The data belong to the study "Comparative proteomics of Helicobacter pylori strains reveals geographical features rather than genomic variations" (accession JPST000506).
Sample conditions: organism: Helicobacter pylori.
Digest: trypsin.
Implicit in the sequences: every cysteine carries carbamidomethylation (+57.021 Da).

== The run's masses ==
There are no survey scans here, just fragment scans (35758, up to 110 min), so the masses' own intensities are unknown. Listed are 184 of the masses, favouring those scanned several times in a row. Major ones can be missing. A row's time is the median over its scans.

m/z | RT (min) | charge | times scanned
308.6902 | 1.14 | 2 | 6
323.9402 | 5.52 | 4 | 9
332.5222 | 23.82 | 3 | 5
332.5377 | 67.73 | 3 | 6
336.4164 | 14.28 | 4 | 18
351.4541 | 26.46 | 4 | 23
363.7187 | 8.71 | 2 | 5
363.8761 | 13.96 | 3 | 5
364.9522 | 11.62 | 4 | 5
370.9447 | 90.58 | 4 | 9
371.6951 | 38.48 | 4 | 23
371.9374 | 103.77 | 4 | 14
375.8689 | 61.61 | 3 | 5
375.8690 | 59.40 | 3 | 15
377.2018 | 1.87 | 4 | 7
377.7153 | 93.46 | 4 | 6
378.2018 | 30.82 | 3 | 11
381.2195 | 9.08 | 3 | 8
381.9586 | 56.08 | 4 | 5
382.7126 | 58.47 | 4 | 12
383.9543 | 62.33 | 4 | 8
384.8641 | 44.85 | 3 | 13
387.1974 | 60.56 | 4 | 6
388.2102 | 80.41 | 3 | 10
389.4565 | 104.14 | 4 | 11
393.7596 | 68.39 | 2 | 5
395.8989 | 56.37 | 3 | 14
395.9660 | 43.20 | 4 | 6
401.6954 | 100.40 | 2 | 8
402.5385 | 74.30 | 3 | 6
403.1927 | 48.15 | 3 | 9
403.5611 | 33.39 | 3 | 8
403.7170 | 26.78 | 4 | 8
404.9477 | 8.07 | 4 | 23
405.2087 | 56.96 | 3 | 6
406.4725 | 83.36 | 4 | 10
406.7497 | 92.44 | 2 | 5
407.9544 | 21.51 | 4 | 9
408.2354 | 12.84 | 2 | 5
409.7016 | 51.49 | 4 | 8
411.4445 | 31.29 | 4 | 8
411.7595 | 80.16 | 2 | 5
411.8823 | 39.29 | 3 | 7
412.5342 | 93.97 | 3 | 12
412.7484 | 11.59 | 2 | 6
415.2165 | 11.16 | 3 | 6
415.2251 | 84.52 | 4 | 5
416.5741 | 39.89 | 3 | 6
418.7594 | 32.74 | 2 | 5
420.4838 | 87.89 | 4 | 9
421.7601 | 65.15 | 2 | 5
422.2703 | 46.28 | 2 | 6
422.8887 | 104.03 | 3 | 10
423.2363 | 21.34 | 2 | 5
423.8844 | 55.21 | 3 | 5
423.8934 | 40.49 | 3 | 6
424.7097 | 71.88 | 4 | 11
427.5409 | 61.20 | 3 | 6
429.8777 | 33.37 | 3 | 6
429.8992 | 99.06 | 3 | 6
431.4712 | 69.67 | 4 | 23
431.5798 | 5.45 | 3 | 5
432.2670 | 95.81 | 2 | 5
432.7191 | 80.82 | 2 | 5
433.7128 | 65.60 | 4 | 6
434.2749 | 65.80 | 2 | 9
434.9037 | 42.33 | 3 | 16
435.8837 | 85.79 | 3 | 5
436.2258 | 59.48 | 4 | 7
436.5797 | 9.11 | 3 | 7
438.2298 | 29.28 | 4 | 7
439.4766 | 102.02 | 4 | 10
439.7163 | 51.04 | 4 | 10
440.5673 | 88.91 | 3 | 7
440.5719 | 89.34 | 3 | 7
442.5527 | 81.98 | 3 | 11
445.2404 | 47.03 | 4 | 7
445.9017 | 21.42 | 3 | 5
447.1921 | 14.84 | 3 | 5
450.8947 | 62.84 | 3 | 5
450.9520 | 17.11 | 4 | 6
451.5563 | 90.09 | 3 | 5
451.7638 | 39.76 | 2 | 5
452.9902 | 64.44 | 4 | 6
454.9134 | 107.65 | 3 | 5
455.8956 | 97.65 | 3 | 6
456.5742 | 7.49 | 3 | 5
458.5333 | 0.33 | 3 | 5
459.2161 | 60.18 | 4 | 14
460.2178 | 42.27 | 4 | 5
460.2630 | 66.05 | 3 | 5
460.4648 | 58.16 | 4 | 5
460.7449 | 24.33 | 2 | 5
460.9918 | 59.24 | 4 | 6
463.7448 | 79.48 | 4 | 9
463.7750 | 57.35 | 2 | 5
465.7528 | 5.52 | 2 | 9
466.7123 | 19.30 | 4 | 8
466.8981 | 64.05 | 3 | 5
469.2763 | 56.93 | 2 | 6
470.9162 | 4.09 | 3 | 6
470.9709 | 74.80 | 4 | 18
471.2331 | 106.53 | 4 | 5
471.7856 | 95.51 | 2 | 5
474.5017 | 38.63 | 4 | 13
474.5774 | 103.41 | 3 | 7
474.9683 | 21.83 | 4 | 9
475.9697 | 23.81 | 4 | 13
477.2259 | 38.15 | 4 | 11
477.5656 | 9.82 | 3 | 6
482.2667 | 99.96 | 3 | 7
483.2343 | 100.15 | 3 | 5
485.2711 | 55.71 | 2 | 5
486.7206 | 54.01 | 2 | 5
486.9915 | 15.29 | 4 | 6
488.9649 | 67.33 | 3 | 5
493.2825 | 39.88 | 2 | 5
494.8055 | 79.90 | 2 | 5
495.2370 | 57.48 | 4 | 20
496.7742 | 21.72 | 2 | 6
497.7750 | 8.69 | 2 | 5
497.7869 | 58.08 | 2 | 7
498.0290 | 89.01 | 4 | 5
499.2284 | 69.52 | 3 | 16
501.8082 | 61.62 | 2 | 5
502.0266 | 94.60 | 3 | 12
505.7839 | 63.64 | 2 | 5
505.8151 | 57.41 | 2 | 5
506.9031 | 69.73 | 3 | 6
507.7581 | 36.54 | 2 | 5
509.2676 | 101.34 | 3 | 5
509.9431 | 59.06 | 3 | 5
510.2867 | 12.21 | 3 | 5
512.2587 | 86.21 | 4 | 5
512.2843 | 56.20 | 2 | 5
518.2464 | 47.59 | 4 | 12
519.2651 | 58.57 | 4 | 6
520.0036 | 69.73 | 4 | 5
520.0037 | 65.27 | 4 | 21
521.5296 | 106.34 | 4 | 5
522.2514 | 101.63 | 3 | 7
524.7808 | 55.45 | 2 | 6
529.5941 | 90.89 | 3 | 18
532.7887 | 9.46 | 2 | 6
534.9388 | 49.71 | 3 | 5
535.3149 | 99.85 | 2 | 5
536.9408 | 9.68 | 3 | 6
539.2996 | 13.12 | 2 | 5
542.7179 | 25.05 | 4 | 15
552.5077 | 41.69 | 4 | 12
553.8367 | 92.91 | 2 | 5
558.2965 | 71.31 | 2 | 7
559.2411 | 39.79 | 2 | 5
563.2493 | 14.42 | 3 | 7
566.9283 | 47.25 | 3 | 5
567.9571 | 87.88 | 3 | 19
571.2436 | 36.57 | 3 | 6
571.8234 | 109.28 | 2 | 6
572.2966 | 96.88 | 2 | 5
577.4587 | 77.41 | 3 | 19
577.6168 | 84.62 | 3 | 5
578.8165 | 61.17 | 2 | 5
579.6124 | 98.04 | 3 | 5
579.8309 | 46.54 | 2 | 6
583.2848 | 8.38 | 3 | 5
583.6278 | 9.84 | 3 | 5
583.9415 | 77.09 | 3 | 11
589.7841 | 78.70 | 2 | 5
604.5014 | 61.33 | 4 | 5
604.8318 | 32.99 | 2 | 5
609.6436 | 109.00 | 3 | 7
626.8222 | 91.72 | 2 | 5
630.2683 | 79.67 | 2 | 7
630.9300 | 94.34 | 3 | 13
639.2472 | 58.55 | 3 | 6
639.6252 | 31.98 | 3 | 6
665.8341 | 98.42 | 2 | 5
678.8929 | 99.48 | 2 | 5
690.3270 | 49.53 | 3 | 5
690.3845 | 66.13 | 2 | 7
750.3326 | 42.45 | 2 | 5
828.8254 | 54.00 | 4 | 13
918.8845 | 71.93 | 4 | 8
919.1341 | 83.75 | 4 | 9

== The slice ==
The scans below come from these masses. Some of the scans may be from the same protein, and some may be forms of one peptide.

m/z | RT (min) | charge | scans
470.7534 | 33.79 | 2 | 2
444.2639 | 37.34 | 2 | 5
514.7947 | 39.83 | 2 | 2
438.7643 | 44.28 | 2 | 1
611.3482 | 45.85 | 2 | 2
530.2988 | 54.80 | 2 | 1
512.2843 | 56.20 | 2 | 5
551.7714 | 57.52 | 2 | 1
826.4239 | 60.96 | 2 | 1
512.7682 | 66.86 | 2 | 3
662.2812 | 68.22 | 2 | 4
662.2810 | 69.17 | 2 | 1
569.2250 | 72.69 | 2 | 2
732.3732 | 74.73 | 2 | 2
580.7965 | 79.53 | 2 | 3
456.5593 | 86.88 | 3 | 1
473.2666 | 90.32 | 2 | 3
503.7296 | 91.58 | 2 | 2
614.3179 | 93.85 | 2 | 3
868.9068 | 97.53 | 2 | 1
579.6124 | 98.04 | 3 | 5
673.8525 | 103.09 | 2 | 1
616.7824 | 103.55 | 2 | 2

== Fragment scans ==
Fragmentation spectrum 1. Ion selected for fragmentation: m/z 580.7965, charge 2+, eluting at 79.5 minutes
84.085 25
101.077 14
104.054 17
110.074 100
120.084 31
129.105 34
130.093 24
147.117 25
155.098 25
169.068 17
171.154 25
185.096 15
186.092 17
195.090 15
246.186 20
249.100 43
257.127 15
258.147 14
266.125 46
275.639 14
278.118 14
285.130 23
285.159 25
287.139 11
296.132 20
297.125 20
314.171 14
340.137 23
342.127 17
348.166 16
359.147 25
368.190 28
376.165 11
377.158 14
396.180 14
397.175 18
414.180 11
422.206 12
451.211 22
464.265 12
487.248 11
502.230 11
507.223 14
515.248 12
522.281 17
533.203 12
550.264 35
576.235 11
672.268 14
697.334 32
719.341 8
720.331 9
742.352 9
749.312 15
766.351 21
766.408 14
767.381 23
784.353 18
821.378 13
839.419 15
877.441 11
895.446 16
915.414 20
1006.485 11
Match: HQQGVFSMVK, probability 0.98
From: Uridylate kinase (pyrH, P56106)
Peak annotations: 104.054 (immonium M), 246.186 (y2), 249.100 (b2-NH3), 266.125 (b2), 275.639 (b5 2+), 376.165 (b3-H2O), 377.158 (b3-NH3), 451.211 (b4), 522.281 (a5), 550.264 (b5), 697.334 (b6), 766.351 (b7-H2O), 915.414 (b8), 1006.485 (y9-NH3)

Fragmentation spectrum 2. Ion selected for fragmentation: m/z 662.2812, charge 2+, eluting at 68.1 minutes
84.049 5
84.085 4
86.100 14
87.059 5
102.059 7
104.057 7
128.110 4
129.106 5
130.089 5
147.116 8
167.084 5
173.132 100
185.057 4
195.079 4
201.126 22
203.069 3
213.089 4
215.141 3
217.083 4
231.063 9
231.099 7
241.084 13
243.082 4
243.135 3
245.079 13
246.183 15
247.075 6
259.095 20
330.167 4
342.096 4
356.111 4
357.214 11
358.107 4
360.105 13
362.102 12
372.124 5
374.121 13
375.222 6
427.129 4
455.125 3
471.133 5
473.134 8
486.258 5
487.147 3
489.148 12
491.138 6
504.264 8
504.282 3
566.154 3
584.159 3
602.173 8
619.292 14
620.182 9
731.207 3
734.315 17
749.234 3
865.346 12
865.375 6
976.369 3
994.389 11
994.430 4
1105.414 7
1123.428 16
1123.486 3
Match: SLEEMDDEEVK, probability 0.99
From: UPF0174 protein HP_1588 (HP_1588, O26107) (or a close relative)
Peak annotations: 173.132 (a2), 201.126 (b2), 243.135 (LE internal), 246.183 (y2), 247.075 (MD internal), 330.167 (b3), 356.111 (DEE-H2O internal), 357.214 (y3-H2O), 360.105 (DDE internal), 362.102 (MDD internal), 374.121 (DEE internal), 375.222 (y3), 486.258 (y4-H2O), 489.148 (DDEE internal), 504.264 (y4), 619.292 (y5), 734.315 (y6), 865.375 (y7), 994.389 (y8), 1105.414 (y9-H2O), 1123.428 (y9)

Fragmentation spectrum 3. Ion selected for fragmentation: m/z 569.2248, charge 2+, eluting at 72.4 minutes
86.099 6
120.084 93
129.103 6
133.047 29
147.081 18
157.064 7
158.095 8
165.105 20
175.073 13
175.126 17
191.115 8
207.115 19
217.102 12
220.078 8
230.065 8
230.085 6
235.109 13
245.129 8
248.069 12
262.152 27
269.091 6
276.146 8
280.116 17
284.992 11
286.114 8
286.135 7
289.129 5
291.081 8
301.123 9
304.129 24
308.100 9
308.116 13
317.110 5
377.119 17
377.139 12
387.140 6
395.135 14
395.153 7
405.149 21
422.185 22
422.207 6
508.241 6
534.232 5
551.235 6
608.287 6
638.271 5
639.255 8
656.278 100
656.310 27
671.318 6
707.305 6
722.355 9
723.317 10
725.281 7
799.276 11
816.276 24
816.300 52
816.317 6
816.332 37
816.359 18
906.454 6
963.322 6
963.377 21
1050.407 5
Match: SSFCSFCSR, probability 0.99
From: tRNA 2-thiocytidine(32) synthetase TtcA (RGC53_07425, A0A0B2EHT0)
Peak annotations: 158.095 (y1-NH3), 175.073 (b2), 245.129 (y2-NH3), 262.152 (y2), 304.129 (b3-H2O), 405.149 (y3-NH3), 422.185 (y3), 551.235 (y4-H2O), 638.271 (y5-H2O), 639.255 (y5-NH3), 656.278 (y5), 799.276 (y6-NH3), 816.317 (y6), 963.322 (b8), 963.377 (y7), 1050.407 (y8)

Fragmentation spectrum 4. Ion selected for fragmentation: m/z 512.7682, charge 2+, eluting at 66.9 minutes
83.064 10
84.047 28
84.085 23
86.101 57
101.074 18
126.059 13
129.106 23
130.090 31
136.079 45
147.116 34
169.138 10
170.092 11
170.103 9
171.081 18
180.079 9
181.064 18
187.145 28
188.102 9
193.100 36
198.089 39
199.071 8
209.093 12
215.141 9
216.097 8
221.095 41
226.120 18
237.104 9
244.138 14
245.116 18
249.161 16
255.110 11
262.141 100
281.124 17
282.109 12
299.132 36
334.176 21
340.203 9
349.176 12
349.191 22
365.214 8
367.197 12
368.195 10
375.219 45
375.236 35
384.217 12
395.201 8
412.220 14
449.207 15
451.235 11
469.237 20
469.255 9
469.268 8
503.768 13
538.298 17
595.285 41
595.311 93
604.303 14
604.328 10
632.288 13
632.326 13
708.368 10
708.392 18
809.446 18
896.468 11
Match: QSTIGYLDK, probability 0.99
From: phospholipase D (AM496_02630, A0ABD4B6I4)
Peak annotations: 147.116 (y1), 188.102 (a2), 198.089 (b2-H2O), 199.071 (b2-NH3), 216.097 (b2), 245.116 (y2-NH3), 262.141 (y2), 299.132 (b3-H2O), 334.176 (IGY internal), 375.219 (y3), 412.220 (b4-H2O), 449.207 (GYLD internal), 469.237 (b5-H2O), 503.768 (p-H2O 2+), 538.298 (y4), 595.311 (y5), 708.392 (y6), 809.446 (y7), 896.468 (y8)

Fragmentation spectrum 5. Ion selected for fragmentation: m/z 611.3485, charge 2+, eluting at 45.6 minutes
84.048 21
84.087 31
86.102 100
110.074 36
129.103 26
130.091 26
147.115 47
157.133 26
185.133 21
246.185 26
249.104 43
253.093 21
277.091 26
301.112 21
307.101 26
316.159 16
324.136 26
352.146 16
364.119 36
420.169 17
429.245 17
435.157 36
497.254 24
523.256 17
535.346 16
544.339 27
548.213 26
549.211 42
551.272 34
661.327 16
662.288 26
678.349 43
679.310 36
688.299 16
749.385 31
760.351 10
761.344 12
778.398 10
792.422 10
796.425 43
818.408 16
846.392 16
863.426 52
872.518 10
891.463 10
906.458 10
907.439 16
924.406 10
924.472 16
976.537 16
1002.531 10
Match: ALIQHDANIVK, probability 0.99
From: Flagellar hook protein FlgE (flgE, P50610)
Peak annotations: 147.115 (y1), 157.133 (a2), 246.185 (y2), 301.112 (DAN internal), 544.339 (y5), 661.327 (b6-NH3), 678.349 (b6), 749.385 (b7), 778.398 (y7-H2O), 796.425 (y7), 846.392 (b8-NH3), 863.426 (b8), 906.458 (y8-H2O), 907.439 (y8-NH3), 924.472 (y8)

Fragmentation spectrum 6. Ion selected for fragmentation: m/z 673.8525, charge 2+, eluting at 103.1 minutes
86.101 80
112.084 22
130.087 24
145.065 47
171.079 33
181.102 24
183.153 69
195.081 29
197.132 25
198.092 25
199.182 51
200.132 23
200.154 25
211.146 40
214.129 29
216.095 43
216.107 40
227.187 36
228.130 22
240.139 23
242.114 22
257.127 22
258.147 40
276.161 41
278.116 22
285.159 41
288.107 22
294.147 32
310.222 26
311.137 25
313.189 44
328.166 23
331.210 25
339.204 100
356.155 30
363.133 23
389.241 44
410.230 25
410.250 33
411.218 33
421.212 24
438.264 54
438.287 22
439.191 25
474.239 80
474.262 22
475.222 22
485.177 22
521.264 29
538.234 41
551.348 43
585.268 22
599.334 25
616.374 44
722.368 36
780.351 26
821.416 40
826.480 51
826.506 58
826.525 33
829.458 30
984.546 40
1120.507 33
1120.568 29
Match: SGAM(ox)SAPIQVLEK, probability 0.99
From: Protein translocase subunit SecD (secD, O26074)
Peak annotations: 130.087 (y1-NH3), 216.095 (b3), 258.147 (y2-H2O), 276.161 (y2), 363.133 (b4), 389.241 (y3), 599.334 (y5-NH3), 616.374 (y5), 826.506 (y7)

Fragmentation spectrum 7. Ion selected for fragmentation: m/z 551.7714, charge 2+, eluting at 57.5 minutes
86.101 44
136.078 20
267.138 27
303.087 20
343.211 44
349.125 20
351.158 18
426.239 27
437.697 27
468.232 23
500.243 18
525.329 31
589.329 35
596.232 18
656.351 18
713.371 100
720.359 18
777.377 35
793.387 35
Match: IDPGMVM(ox)PAR, probability 0.70 or IDPGM(ox)VMPAR, probability 0.20
From: Flagellar hook protein FlgE (flgE, P50610)
Peak annotations, taking the likeliest candidate: 343.211 (y3), 656.351 (y6-CH4SO), 720.359 (y6), 777.377 (y7), 793.387 (b8-CH4SO)

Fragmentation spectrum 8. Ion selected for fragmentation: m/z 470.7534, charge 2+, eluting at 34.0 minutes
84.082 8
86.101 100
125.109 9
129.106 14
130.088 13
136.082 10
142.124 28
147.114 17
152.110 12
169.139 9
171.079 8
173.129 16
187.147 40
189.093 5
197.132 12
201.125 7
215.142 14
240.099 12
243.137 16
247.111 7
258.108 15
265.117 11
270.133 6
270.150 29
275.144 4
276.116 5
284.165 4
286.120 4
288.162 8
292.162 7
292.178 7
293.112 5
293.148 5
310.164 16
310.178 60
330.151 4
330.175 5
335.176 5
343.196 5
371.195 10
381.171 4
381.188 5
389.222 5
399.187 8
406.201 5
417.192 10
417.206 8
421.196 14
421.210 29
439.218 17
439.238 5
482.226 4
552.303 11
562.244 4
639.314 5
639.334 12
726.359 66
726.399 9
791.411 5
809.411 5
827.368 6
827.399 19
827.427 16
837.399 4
Match: LTSSIEYK, probability 0.50 or LTSSLEYK, probability 0.50
From: UPF0174 protein HP_1588 (HP_1588, O26107) (or a close relative)
Peak annotations, taking the likeliest candidate: 84.082 (immonium K-NH3), 130.088 (y1-NH3), 147.114 (y1), 187.147 (a2), 197.132 (b2-H2O), 215.142 (b2), 284.165 (b3-H2O), 293.148 (y2-NH3), 310.178 (y2), 371.195 (b4-H2O), 406.201 (IEY internal), 421.210 (y3-H2O), 439.218 (y3), 552.303 (y4), 639.334 (y5), 726.359 (y6), 809.411 (y7-H2O), 827.427 (y7)

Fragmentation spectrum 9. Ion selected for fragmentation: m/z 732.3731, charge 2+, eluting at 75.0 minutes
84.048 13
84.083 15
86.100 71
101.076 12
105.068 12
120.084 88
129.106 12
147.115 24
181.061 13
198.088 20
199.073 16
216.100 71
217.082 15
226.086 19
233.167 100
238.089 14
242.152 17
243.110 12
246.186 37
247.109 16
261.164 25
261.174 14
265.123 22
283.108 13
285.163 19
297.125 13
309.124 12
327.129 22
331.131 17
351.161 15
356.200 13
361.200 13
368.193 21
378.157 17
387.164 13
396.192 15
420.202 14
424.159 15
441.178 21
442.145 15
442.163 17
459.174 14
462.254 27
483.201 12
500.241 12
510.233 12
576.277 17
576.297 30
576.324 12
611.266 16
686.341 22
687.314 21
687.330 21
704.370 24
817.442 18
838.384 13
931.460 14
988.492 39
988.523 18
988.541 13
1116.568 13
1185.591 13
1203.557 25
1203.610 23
Match: IFSQGNIQNTDVK, probability 0.99
From: Flagellar hook protein FlgE (flgE, P50610)
Peak annotations: 84.083 (immonium K-NH3), 86.100 (immonium L/I), 120.084 (immonium F), 147.115 (y1), 233.167 (a2), 246.186 (y2), 261.164 (b2), 387.164 (SQGN internal), 462.254 (y4), 576.297 (y5), 686.341 (y6-H2O), 687.330 (y6-NH3), 704.370 (y6), 817.442 (y7), 988.492 (y9), 1116.568 (y10), 1185.591 (y11-H2O), 1203.610 (y11)

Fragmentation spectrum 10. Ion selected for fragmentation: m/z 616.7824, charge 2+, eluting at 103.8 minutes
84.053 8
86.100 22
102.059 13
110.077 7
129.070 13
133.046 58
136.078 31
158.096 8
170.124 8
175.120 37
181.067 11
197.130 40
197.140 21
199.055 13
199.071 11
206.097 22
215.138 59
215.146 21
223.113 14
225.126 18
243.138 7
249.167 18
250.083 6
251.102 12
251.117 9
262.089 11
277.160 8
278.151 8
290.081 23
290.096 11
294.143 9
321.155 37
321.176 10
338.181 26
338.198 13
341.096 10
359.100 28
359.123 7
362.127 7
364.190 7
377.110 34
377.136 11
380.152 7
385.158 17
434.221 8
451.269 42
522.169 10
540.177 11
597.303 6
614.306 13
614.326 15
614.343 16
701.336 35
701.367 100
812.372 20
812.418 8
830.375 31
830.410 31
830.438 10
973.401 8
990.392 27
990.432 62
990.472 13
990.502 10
Match: EICESYIYR, probability 0.99
From: Uridylate kinase (pyrH, P56106)
Peak annotations: 136.078 (immonium Y), 175.120 (y1), 215.138 (a2), 225.126 (b2-H2O), 243.138 (b2), 321.155 (y2-NH3), 338.181 (y2), 364.190 (SYI internal), 385.158 (b3-H2O), 451.269 (y3), 540.177 (CESY internal), 597.303 (y4-NH3), 614.326 (y4), 701.367 (y5), 830.410 (y6), 973.401 (y7-NH3), 990.432 (y7)

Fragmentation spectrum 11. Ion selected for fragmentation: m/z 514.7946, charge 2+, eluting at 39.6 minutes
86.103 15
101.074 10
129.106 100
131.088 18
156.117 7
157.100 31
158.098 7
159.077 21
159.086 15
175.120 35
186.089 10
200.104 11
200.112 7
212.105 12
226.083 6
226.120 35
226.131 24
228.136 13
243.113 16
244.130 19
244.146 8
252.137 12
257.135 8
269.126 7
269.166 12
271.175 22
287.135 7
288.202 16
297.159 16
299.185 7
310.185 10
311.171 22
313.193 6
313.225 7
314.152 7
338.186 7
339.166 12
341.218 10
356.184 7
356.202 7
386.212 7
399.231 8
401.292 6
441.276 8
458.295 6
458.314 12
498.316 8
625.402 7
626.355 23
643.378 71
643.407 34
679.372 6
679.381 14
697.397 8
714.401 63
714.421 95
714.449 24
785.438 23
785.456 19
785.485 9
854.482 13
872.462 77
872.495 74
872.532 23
Match: GVSAAQGGIIR, probability 0.99
From: Uridylate kinase (pyrH, P56106)
Peak annotations: 175.120 (y1), 226.120 (b3-H2O), 228.136 (GGI internal), 244.130 (b3), 271.175 (y2-NH3), 288.202 (y2), 297.159 (b4-H2O), 341.218 (GGII internal), 401.292 (y3), 441.276 (y4-NH3), 458.314 (y4), 626.355 (y6-NH3), 643.378 (y6), 697.397 (y7-NH3), 714.421 (y7), 785.456 (y8), 854.482 (b10), 872.495 (y9)

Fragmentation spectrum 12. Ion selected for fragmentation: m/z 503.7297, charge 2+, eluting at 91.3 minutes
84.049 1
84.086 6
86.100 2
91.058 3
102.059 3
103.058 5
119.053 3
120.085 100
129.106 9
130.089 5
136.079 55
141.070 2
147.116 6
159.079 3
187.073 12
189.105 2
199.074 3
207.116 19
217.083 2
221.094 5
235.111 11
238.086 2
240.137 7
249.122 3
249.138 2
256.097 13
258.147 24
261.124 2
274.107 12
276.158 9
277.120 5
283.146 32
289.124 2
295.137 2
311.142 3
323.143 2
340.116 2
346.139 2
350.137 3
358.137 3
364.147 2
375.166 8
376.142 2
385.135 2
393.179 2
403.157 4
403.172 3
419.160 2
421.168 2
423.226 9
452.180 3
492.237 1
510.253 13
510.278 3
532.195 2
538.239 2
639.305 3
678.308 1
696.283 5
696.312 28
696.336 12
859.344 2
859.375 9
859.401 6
Match: FYGESFEK, probability 0.99
From: DUF386 family protein (HGK51_02125, A0ABD7CCD8)
Peak annotations: 120.085 (immonium F), 130.089 (y1-NH3), 136.079 (immonium Y), 147.116 (y1), 258.147 (y2-H2O), 274.107 (GES internal), 276.158 (y2), 283.146 (a2), 311.142 (b2), 350.137 (YGE internal), 423.226 (y3), 492.237 (y4-H2O), 510.253 (y4), 639.305 (y5), 678.308 (y6-H2O), 696.312 (y6), 859.375 (y7)

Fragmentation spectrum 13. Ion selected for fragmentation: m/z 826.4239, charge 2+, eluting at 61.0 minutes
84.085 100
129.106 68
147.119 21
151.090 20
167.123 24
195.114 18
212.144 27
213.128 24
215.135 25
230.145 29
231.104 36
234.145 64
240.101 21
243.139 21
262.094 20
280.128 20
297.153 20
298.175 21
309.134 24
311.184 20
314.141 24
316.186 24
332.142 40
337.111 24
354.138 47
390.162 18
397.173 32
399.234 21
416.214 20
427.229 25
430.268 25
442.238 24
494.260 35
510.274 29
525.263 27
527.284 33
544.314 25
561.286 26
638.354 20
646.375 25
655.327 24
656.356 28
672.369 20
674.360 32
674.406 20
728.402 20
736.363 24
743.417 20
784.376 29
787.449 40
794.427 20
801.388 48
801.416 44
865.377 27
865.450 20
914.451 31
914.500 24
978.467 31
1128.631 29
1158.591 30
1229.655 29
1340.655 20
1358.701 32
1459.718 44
Match: KTETTLIEQNM(ox)LSK, probability 0.90
From: UPF0174 protein HP_1588 (HP_1588, O26107) (or a close relative)
Peak annotations: 213.128 (b2-NH3), 230.145 (b2), 234.145 (y2), 494.260 (y4), 561.286 (b5), 646.375 (a6), 656.356 (b6-H2O), 674.360 (b6), 736.363 (y6), 787.449 (b7), 794.427 (p-CH4SO 2+), 978.467 (y8), 1158.591 (b10), 1358.701 (y12-CH4SO)

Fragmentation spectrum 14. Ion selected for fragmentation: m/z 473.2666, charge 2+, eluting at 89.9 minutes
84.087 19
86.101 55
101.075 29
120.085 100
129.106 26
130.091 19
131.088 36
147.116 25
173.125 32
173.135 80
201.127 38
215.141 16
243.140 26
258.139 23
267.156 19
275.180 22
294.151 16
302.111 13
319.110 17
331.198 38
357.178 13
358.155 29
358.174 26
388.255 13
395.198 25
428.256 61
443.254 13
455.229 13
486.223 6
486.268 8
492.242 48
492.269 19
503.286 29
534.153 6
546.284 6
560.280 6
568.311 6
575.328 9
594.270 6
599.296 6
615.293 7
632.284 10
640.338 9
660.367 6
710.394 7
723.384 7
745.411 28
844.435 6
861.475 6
Match: TVLEDLQK, probability 0.65 or LSIENLEK, probability 0.20
From: Chromosomal replication initiator protein DnaA (dnaA, O26057), if the peptide is right
Peak annotations, taking the likeliest candidate: 147.116 (y1), 201.127 (b2), 243.140 (y4-H2O 2+), 388.255 (y3), 443.254 (b4), 486.268 (y4-NH3), 503.286 (y4), 615.293 (y5-NH3), 745.411 (y6)

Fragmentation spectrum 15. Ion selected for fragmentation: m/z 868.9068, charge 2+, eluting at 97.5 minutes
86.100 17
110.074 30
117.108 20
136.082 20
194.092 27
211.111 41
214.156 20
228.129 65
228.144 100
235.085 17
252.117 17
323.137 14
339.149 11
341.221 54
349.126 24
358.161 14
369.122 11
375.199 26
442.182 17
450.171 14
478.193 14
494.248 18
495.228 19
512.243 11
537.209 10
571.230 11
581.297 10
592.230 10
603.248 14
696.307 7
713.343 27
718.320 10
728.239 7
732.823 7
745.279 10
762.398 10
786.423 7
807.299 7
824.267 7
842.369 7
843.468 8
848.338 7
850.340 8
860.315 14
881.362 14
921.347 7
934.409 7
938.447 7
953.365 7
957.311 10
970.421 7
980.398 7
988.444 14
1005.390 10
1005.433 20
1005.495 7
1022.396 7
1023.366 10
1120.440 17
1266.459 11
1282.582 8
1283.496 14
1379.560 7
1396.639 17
Match: VQIIYDYESNHNNK, probability 0.90
From: phospholipase D (AM496_02630, A0ABD4B6I4)
Peak annotations: 110.074 (immonium H), 211.111 (b2-NH3), 341.221 (b3), 375.199 (y3), 494.248 (y4-H2O), 495.228 (y4-NH3), 696.307 (y6-NH3), 713.343 (y6), 842.369 (y7), 1005.433 (y8), 1379.560 (y11-NH3), 1396.639 (y11)

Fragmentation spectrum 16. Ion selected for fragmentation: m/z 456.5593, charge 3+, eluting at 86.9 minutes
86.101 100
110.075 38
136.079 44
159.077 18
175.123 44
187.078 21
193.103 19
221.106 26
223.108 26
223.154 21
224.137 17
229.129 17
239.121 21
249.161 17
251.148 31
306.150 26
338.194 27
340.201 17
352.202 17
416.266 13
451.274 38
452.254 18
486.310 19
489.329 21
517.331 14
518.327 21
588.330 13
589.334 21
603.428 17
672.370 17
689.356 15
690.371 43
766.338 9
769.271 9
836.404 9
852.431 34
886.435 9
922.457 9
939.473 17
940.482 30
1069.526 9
Match: IEGESYTHLYR, probability 0.75
From: Ribosomal RNA small subunit methyltransferase E (AA973_04795, A0A1A9H9J4), if the peptide is right
Peak annotations: 451.274 (y3), 588.330 (y4), 852.431 (y6), 922.457 (y7-NH3), 939.473 (y7)

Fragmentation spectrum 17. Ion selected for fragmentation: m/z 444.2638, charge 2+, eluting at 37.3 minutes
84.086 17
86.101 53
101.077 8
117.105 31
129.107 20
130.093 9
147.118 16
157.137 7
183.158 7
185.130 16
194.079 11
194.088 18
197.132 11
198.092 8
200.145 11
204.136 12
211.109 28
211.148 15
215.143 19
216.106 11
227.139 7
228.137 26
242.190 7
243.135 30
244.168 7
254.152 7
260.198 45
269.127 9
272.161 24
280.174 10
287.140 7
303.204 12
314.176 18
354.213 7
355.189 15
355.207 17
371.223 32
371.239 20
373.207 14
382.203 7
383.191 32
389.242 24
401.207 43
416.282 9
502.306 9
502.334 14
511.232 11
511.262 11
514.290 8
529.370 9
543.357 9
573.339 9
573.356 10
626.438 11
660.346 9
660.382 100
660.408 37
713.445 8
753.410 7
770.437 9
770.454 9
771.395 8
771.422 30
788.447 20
Match: VQSAIEIK, probability 0.95
From: Uridylate kinase (pyrH, P56106)
Peak annotations: 211.109 (b2-NH3), 228.137 (b2), 254.152 (SAI-H2O internal), 260.198 (y2), 272.161 (SAI internal), 371.223 (y3-H2O), 389.242 (y3), 573.356 (y5), 660.382 (y6), 770.437 (y7-H2O), 771.422 (y7-NH3), 788.447 (y7)

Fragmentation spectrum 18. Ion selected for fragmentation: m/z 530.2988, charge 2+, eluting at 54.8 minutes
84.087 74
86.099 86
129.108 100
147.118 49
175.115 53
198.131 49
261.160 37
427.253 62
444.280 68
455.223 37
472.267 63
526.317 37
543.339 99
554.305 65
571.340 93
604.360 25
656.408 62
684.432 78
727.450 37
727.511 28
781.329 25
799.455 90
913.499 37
Match: RMAIVLDNK, probability 0.99
From: Protein translocase subunit SecD (secD, O26074)
Peak annotations: 86.099 (immonium L/I), 261.160 (y2), 444.280 (a4), 472.267 (b4), 554.305 (b5-NH3), 571.340 (b5), 684.432 (b6), 799.455 (b7), 913.499 (b8)

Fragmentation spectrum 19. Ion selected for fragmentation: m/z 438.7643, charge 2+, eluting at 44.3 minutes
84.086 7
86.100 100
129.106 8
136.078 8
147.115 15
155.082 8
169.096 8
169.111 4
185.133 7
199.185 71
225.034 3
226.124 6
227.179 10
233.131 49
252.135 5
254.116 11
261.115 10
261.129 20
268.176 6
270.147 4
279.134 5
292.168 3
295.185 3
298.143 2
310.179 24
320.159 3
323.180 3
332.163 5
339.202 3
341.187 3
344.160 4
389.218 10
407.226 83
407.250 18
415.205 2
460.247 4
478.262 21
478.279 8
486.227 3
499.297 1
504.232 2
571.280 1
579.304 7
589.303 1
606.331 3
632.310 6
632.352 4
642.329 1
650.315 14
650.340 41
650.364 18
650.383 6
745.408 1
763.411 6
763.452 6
Match: LIATAPYK, probability 0.99
From: Flagellar hook protein FlgE (flgE, P50610)
Peak annotations: 136.078 (immonium Y), 147.115 (y1), 227.179 (b2), 310.179 (y2), 389.218 (y3-H2O), 407.226 (y3), 478.262 (y4), 579.304 (y5), 632.352 (y6-H2O), 650.340 (y6), 745.408 (y7-H2O)

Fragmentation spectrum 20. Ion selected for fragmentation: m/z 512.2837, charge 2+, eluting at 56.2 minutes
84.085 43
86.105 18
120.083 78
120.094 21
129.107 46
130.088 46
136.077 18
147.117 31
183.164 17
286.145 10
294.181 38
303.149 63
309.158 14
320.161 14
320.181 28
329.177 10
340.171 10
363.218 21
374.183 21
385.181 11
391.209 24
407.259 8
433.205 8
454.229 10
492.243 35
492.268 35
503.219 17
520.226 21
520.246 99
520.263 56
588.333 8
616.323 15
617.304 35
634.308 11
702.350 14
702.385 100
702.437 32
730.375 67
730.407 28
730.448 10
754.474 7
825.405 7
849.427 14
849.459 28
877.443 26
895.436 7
Match: YRAEPIFK, probability 0.90
From: a variant or close relative of DUF386 family protein (HGK51_02125, A0ABD7CCD8)
Peak annotations: 120.083 (immonium F), 130.088 (y1-NH3), 136.077 (immonium Y), 294.181 (y2), 303.149 (b2-NH3), 309.158 (b5 2+), 363.218 (a3), 374.183 (b3-NH3), 391.209 (b3), 407.259 (y3), 503.219 (b4-NH3), 520.246 (b4), 616.323 (y5-NH3), 617.304 (b5), 702.385 (a6), 730.375 (b6), 849.459 (a7), 877.443 (b7)

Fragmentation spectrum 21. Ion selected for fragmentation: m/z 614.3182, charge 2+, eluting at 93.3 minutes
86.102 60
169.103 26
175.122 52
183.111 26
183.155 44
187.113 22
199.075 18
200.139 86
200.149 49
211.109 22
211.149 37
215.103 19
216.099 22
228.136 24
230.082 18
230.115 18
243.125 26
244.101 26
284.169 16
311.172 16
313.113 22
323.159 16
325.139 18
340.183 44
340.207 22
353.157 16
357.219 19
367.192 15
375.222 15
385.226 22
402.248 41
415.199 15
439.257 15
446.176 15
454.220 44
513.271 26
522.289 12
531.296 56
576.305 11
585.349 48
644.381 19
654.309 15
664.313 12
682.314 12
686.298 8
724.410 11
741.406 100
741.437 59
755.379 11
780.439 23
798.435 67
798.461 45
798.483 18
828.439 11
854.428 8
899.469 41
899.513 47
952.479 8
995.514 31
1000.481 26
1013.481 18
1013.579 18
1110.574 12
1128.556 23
Match: VDNTGPLENIR, probability 0.99
From: Flagellar hook protein FlgE (flgE, P50610)
Peak annotations: 215.103 (b2), 385.226 (y3-NH3), 402.248 (y3), 513.271 (y4-H2O), 531.296 (y4), 644.381 (y5), 724.410 (y6-NH3), 741.437 (y6), 780.439 (y7-H2O), 798.435 (y7), 995.514 (y9-H2O), 1110.574 (y10-H2O), 1128.556 (y10)

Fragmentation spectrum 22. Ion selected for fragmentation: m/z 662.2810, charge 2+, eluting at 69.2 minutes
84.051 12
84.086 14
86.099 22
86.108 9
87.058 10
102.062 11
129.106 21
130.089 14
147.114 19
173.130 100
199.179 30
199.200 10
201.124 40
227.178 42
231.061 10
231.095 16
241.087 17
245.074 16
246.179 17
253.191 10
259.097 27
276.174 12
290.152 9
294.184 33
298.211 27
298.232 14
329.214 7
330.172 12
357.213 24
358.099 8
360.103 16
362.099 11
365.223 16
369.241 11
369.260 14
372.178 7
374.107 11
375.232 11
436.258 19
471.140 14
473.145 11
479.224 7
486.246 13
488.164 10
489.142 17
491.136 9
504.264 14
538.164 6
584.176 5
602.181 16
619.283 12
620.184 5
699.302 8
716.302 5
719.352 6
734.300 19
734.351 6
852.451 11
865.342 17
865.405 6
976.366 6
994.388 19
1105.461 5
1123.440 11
Same precursor as scan 2. Shared peaks include that scan's b2, b3, y2, y4, y5, y8 and y9.
Match: SLEEMDDEEVK, probability 0.99
From: UPF0174 protein HP_1588 (HP_1588, O26107) (or a close relative)
Peak annotations: 86.099 (immonium L/I), 147.114 (y1), 173.130 (a2), 201.124 (b2), 246.179 (y2), 330.172 (b3), 357.213 (y3-H2O), 360.103 (DDE internal), 362.099 (MDD internal), 486.246 (y4-H2O), 489.142 (DDEE internal), 504.264 (y4), 619.283 (y5), 716.302 (y6-H2O), 994.388 (y8), 1123.440 (y9)

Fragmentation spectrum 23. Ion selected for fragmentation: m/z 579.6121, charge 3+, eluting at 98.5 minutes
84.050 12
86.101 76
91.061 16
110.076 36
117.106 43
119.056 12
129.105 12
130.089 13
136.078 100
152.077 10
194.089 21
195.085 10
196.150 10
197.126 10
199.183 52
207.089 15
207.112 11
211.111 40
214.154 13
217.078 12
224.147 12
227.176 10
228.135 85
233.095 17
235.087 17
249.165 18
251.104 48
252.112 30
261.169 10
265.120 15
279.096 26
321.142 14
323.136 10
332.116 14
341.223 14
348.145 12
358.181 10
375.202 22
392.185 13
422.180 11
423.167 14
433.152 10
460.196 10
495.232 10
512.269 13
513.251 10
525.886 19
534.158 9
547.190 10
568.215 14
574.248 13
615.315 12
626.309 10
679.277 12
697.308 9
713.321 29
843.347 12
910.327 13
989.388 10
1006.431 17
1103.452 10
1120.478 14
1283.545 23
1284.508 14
Match: VQIIYDYESNHNNK, probability 0.99
From: phospholipase D (AM496_02630, A0ABD4B6I4)
Peak annotations: 129.105 (y1-H2O), 130.089 (y1-NH3), 136.078 (immonium Y), 211.111 (b2-NH3), 228.135 (b2), 341.223 (b3), 375.202 (y3), 392.185 (IYD internal), 495.232 (y4-NH3), 512.269 (y4), 626.309 (y5), 1103.452 (y9-NH3), 1120.478 (y9), 1283.545 (y10)

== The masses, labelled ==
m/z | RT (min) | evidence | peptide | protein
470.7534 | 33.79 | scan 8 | LTSSIEYK (I or L uncertain) | HP_1588 (or a close relative)
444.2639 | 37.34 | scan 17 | VQSAIEIK | pyrH
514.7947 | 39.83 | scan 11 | GVSAAQGGIIR | pyrH
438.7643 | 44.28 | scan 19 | LIATAPYK | flgE
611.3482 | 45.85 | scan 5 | ALIQHDANIVK | flgE
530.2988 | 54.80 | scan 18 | RMAIVLDNK | secD
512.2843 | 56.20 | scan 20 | YRAEPIFK | a variant or close relative of DUF386 family protein (A0ABD7CCD8)
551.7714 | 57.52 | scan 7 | IDPGMVM(ox)PAR (site uncertain) | flgE
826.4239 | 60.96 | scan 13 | KTETTLIEQNM(ox)LSK | HP_1588 (or a close relative)
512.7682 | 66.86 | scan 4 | QSTIGYLDK | phospholipase D (A0ABD4B6I4)
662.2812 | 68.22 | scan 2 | SLEEMDDEEVK | HP_1588 (or a close relative)
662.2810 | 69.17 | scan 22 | SLEEMDDEEVK | HP_1588 (or a close relative)
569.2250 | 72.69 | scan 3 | SSFCSFCSR | tRNA 2-thiocytidine(32) synthetase TtcA (A0A0B2EHT0)
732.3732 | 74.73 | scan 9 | IFSQGNIQNTDVK | flgE
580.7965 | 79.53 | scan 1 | HQQGVFSMVK | pyrH
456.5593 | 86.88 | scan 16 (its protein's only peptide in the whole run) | IEGESYTHLYR (uncertain) | Ribosomal RNA small subunit methyltransferase E (A0A1A9H9J4), if the peptide is right (rests on one peptide)
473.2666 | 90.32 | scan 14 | TVLEDLQK (uncertain) | dnaA, if the peptide is right
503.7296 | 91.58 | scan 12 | FYGESFEK | DUF386 family protein (A0ABD7CCD8)
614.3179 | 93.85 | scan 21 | VDNTGPLENIR | flgE
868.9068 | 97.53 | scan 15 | VQIIYDYESNHNNK | phospholipase D (A0ABD4B6I4)
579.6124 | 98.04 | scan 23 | VQIIYDYESNHNNK | phospholipase D (A0ABD4B6I4)
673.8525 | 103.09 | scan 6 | SGAM(ox)SAPIQVLEK | secD
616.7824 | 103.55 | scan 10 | EICESYIYR | pyrH

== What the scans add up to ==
- Scans 1, 10, 11 and 17: 4 peptides of Uridylate kinase (pyrH, P56106). These scans cover residues 61-71, 103-119 and 231-240 of its 240 residues.
- Scans 2, 8, 13 and 22: 3 peptides of UPF0174 protein HP_1588 (HP_1588, O26107). These scans cover residues 41-48, 102-115 and 120-130 of its 253 residues. Each could also come from a close relative.
- Scans 4, 15 and 23: 2 peptides of phospholipase D (AM496_02630, A0ABD4B6I4). These scans cover residues 78-100 of its 180 residues.
- Scans 5, 7, 9, 19 and 21: 5 peptides of Flagellar hook protein FlgE (flgE, P50610). These scans cover residues 50-57, 80-92, 159-179 and 385-395 of its 718 residues.
- Scans 6 and 18: 2 peptides of Protein translocase subunit SecD (secD, O26074). These scans cover residues 284-292 and 328-340 of its 525 residues.
- Scans 12 and 20: 2 peptides of DUF386 family protein (HGK51_02125, A0ABD7CCD8) or of its close relatives.